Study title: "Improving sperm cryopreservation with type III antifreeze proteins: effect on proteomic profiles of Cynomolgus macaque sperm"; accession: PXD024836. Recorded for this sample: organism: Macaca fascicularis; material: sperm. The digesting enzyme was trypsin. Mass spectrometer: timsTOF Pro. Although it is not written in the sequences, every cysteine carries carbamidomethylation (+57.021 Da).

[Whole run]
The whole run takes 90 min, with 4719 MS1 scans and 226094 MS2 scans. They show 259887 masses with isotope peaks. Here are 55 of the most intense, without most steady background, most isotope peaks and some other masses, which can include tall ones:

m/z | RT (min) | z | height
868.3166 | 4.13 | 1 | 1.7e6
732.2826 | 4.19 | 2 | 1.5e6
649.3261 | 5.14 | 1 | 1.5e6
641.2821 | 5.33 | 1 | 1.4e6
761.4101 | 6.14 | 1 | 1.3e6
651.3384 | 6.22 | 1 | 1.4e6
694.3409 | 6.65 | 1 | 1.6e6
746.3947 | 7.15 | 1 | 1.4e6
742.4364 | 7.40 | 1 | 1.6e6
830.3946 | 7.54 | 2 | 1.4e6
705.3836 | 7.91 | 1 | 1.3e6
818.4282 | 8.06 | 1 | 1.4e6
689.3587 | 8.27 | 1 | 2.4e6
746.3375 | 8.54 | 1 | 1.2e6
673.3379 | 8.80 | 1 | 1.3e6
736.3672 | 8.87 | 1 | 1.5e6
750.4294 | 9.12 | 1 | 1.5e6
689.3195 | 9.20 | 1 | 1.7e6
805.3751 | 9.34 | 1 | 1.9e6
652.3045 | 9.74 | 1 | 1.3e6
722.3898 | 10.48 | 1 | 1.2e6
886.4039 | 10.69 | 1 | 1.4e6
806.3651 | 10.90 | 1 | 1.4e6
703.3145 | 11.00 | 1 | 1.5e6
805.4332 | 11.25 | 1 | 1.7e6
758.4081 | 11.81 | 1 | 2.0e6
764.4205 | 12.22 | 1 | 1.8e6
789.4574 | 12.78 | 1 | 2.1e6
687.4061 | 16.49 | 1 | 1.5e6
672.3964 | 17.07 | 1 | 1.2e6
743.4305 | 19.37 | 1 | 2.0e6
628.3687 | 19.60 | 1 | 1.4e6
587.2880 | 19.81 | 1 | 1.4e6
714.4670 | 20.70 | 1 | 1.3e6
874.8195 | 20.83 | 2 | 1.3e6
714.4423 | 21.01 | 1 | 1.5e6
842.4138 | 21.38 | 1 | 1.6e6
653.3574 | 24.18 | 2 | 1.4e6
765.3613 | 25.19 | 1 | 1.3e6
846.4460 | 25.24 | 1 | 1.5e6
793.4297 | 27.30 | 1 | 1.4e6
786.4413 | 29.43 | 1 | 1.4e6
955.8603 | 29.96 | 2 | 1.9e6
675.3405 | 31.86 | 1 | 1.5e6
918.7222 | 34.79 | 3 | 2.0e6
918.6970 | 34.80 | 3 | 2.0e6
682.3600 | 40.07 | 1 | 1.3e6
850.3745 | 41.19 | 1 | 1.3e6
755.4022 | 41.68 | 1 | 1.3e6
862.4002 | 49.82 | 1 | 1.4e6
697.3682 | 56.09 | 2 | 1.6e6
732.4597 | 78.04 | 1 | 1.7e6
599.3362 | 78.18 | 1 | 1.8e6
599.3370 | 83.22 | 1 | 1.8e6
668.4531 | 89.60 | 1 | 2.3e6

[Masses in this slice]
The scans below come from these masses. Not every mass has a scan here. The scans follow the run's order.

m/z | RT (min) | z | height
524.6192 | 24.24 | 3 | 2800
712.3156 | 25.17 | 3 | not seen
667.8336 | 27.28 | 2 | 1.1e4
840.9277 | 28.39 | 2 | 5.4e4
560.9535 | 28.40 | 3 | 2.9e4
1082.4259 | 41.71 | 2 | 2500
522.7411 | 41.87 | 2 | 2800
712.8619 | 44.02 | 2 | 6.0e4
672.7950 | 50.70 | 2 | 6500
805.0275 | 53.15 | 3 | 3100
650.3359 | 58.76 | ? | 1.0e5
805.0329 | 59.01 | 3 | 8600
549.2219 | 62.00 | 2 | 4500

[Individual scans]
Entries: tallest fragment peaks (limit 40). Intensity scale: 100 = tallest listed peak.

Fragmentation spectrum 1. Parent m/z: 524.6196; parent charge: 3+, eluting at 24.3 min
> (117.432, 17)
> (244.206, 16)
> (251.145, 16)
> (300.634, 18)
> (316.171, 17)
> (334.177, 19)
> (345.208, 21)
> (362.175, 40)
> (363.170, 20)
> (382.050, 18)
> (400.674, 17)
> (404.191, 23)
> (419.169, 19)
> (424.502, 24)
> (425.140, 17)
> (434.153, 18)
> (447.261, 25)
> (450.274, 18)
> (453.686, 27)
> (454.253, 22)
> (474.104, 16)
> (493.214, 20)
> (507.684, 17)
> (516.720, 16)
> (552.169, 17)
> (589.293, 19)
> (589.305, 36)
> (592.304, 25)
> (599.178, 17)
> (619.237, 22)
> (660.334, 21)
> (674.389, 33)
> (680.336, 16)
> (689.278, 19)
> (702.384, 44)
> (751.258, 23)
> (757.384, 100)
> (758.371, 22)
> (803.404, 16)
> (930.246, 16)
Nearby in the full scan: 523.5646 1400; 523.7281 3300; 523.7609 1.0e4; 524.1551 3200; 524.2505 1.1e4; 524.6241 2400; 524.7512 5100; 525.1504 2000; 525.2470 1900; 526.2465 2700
What each peak is:
y_6+	757.38
b_6+	702.38
b_3+	362.18
b_5+	589.31
a_6+	674.39
y_5+	660.33
a_3+	334.18
Likeliest peptide: (-18.01)-ELHINLIPNKQDR (prob. 70%); else other (prob. 30%)

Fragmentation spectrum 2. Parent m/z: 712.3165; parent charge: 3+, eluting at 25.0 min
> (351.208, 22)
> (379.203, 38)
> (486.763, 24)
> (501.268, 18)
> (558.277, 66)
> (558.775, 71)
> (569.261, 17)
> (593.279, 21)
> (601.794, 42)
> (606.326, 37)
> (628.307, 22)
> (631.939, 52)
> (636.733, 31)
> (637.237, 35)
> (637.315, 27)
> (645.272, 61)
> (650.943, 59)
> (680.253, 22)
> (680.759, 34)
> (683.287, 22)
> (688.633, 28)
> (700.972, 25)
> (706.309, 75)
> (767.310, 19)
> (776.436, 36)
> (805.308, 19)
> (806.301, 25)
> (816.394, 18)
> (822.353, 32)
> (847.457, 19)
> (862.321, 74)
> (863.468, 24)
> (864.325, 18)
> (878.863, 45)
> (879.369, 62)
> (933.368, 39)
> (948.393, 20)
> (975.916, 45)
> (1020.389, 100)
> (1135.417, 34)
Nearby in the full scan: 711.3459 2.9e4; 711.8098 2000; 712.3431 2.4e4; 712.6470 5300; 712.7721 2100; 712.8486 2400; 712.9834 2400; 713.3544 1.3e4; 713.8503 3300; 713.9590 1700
What each peak is:
y_8+	1020.39
precursor-H2O+++	706.31
y_6+	862.32
b_11++ isotope	558.78
b_11++	558.28
y_15++ isotope	879.37
y_4+	645.27
y_17+++	650.94
y_16+++	631.94
y_15++	878.86
y_17++	975.92
b_12++	601.79
y_7+	933.37
b_4+	379.20
b_6+	606.33
b_8+	776.44
y_10++ isotope	637.24
y_9+	1135.42
y_11++ isotope	680.76
y_10++	636.73
y_18+++	688.63
b_13++	637.32
b_9+	863.47
y_11++	680.25
a_4+	351.21
b_13-H2O++	628.31
b_12-NH3++	593.28
y_5+	805.31
Likeliest peptide: ALGHNLGLSHDSAGCYCFR (prob. 99%)

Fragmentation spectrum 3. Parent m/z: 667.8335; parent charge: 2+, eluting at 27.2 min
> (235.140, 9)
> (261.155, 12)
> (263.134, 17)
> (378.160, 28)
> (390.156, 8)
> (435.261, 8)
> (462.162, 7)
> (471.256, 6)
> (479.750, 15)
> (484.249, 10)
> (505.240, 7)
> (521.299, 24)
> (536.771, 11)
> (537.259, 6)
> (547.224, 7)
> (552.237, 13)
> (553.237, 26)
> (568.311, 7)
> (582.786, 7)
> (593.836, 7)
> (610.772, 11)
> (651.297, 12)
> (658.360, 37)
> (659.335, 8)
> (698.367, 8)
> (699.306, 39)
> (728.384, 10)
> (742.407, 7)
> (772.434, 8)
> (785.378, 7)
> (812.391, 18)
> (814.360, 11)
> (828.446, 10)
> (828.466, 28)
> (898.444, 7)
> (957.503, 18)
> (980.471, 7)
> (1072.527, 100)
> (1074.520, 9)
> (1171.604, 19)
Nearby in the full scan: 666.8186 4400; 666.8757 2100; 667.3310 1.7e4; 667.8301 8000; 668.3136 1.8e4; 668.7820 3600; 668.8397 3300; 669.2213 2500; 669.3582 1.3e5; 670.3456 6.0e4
What each peak is:
y_9+	1072.53
y_5+	658.36
y_7+	828.47
b_3+	378.16
y_4+	521.30
y_10+	1171.60
y_8+	957.50
b_2+	263.13
y_2+	261.16
b_7+	814.36
y_9++	536.77
a_2+	235.14
b_9+	1074.52
precursor-NH3++	659.34
Likeliest peptide: YVDEGLHFINK (prob. 99%)

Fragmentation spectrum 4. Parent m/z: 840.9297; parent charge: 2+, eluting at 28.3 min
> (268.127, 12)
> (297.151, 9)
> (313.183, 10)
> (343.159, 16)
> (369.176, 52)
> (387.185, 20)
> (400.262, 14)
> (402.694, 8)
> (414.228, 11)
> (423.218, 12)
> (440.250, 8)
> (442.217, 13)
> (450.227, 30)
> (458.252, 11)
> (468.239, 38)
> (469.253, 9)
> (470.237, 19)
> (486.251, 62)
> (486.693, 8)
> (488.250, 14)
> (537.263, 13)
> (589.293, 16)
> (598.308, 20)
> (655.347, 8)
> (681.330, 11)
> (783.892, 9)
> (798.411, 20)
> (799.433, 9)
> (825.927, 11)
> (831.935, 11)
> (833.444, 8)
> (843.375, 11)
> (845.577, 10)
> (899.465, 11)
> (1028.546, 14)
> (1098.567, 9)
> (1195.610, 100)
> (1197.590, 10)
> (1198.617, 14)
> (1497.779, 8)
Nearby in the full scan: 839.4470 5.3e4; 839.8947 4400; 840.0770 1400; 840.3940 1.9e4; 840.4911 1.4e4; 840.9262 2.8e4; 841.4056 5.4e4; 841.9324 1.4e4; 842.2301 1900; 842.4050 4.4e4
What each peak is:
y_10+	1195.61
b_5+	486.25
b_4-H2O+	369.18
b_5-H2O+	468.24
y_6+	798.41
b_4+	387.19
y_10++	598.31
y_3+	400.26
b_3-H2O+	268.13
internal-PAQTPW	681.33
precursor-H2O++	831.94
y_7+	899.47
y_9+	1098.57
internal-PAQ	297.15
y_14-NH3++	783.89
Likeliest peptide: PSTTVPAQTPWDKPR (prob. 90%)

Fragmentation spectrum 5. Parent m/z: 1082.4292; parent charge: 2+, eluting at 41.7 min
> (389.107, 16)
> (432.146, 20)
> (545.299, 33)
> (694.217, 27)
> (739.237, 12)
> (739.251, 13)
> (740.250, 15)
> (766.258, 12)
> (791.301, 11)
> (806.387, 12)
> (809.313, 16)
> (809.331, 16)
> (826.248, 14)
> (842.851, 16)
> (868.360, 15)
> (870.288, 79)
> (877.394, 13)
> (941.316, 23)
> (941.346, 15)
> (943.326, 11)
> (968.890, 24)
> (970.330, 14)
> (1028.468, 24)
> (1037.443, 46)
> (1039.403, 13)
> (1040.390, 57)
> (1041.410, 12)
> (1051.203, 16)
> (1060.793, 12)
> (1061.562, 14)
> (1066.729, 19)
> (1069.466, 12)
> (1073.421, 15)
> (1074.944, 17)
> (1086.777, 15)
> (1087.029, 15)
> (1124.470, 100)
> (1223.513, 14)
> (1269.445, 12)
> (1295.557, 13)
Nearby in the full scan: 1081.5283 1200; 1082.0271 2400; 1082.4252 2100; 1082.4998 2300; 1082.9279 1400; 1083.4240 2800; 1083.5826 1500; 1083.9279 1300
What each peak is:
y_9+	1124.47
b_7+	870.29
b_9+	1040.39
y_8+	1037.44
y_4+	545.30
b_8+	941.32
b_4+	432.15
precursor-H2O++	1073.42
b_6+	739.25
b_11-H2O+	1269.45
y_6+	806.39
Likeliest peptide: ACAECFMAVSCATCQEIR (prob. 90%)

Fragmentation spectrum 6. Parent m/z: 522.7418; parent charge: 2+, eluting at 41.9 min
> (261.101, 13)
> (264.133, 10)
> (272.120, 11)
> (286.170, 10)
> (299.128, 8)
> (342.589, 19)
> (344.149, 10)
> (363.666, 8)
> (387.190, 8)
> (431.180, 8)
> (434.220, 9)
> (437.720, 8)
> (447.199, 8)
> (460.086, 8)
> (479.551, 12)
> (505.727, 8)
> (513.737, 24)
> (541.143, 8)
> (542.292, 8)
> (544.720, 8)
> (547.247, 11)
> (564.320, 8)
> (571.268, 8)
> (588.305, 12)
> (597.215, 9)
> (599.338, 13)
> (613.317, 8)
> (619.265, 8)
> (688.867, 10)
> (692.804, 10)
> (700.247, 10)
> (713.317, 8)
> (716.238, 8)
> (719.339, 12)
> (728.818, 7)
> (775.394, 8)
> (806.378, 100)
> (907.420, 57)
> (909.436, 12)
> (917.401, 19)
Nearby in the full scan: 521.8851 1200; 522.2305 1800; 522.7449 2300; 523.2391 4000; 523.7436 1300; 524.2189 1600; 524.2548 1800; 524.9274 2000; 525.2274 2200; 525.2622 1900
What each peak is:
y_7+	806.38
y_8+	907.42
precursor-H2O++	513.74
y_5+	588.31
y_6+	719.34
Likeliest peptide: HTSMQVADR (prob. 98%)

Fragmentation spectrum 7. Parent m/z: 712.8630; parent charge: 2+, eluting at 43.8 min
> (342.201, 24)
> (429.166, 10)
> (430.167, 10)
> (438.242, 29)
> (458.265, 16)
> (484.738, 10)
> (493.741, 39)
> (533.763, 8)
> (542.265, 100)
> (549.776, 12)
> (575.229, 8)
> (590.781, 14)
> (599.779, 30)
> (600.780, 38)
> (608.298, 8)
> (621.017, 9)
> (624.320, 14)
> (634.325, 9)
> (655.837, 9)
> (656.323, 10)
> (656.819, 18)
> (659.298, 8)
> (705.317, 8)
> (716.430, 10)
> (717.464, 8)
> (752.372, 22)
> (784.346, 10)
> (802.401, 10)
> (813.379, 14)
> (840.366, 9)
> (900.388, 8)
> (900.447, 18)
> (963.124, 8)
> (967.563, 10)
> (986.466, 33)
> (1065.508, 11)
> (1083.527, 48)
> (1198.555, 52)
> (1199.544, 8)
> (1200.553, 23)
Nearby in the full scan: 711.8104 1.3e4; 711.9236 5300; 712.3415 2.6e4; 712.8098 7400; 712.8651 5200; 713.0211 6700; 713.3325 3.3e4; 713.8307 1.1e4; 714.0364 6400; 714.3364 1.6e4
What each peak is:
y_9++	542.27
y_10+	1198.56
y_9+	1083.53
y_8++	493.74
y_8+	986.47
y_10++	599.78
y_4+	438.24
b_3+	342.20
y_6+	752.37
y_10-H2O++	590.78
y_5+	624.32
y_9-H2O+	1065.51
y_11++	656.32
y_8-H2O++	484.74
Likeliest peptide: LIDPSFQWHGPK (prob. 99%)

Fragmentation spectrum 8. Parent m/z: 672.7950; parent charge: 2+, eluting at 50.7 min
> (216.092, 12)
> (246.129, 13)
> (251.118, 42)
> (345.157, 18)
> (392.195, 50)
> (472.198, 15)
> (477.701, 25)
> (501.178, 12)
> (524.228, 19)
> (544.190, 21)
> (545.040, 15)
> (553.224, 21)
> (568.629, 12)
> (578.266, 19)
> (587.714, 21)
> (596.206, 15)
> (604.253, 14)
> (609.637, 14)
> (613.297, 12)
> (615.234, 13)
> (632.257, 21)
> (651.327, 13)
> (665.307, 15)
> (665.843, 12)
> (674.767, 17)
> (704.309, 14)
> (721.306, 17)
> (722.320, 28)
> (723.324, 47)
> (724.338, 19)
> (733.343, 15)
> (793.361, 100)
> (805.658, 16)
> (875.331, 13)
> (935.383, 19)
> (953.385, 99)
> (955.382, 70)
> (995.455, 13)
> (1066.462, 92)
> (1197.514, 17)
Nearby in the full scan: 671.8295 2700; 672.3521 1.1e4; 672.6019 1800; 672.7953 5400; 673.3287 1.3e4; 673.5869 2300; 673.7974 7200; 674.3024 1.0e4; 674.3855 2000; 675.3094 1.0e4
What each peak is:
y_8+	793.36
b_8+	953.39
y_10+	1066.46
b_3+	392.20
a_2+	251.12
y_7+	722.32
b_8-H2O+	935.38
y_5+	578.27
internal-LCA	345.16
y_11+	1197.51
y_6+	665.31
y_7-H2O+	704.31
Likeliest peptide: FMLCAGSWMGGK (prob. 99%)

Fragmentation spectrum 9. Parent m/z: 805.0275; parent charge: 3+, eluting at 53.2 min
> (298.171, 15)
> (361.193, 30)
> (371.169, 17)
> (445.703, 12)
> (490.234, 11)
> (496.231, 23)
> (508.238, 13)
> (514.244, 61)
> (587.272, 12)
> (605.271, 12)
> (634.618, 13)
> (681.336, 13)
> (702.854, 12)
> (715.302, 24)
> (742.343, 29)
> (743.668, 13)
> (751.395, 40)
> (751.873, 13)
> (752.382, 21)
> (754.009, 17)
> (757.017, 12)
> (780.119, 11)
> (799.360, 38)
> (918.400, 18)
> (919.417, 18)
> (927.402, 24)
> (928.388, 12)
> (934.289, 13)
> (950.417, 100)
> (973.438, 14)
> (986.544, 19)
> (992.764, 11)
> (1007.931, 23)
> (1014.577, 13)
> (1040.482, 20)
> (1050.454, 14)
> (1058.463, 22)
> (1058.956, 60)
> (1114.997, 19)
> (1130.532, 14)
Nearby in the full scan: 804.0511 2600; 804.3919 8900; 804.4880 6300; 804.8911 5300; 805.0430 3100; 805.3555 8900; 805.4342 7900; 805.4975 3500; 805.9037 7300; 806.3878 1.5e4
What each peak is:
y_15++	950.42
b_5+	514.24
y_2+	361.19
y_7+	927.40
b_5-H2O+	496.23
y_16++	1007.93
y_17++	1058.46
y_8+	1040.48
y_18++	1115.00
y_5++	371.17
b_3+	298.17
y_18+++	743.67
y_3+	490.23
Likeliest peptide: PSITDPNFINNCLDAHNEWR (prob. 90%)

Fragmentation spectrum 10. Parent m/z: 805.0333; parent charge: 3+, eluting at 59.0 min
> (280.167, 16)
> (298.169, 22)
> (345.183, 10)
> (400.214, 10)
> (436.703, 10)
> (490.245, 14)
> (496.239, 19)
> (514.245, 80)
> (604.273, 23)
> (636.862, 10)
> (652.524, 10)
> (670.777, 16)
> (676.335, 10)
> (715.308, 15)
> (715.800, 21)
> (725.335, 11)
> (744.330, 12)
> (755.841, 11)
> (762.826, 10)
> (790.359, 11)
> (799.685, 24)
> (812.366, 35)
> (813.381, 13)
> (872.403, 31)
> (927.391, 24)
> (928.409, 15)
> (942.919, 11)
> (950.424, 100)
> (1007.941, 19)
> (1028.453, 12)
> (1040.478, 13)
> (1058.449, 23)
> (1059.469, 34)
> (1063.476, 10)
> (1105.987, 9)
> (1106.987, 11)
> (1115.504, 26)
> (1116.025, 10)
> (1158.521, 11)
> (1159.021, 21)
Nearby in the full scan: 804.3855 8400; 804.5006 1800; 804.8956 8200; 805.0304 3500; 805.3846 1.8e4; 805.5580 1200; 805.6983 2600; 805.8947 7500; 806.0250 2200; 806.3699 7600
The same precursor as scan 9, but 6 min later. Shared peaks include scan 9's b_3+, b_5+, y_3+, y_7+, y_8+, y_15++, y_16++ and y_17++.
What each peak is:
y_15++	950.42
b_5+	514.25
y_6+	812.37
b_8+	872.40
y_7+	927.39
y_17++	1058.45
y_4+	604.27
b_3+	298.17
y_19++ isotope	1159.02
b_5-H2O+	496.24
y_16++	1007.94
b_3-H2O+	280.17
y_3+	490.25
y_8+	1040.48
b_7+	725.34
y_19++	1158.52
y_12-NH3++	762.83
y_18-H2O++	1105.99
Likeliest peptide: PSITDPNFINNCLDAHNEWR (prob. 99%)

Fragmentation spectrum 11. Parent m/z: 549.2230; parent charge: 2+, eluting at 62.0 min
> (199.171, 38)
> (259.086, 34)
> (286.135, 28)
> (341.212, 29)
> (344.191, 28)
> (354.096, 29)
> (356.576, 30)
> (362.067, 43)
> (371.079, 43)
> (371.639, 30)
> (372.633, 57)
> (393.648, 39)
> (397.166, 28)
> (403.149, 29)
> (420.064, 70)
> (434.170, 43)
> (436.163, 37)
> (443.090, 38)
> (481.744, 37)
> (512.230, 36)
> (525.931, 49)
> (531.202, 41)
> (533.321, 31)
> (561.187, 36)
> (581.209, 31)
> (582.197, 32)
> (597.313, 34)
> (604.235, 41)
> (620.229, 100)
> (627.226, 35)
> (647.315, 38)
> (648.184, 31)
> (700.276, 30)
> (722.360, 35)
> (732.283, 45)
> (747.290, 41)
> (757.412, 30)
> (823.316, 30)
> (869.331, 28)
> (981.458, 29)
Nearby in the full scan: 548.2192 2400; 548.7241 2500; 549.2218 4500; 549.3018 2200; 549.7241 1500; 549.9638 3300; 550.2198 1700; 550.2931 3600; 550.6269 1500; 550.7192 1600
What each peak is: -
Likeliest peptide: unknown

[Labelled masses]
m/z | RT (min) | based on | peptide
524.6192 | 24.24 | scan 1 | (-18.01)-ELHINLIPNKQDR (uncertain)
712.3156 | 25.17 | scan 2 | ALGHNLGLSHDSAGCYCFR
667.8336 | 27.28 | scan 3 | YVDEGLHFINK
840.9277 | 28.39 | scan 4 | PSTTVPAQTPWDKPR
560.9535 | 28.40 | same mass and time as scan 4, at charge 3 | PSTTVPAQTPWDKPR
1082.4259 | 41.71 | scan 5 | ACAECFMAVSCATCQEIR
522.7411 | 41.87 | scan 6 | HTSMQVADR
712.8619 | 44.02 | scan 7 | LIDPSFQWHGPK
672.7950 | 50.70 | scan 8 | FMLCAGSWMGGK
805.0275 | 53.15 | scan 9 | PSITDPNFINNCLDAHNEWR
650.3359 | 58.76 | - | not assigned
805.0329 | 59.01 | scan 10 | PSITDPNFINNCLDAHNEWR
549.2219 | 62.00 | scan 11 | not assigned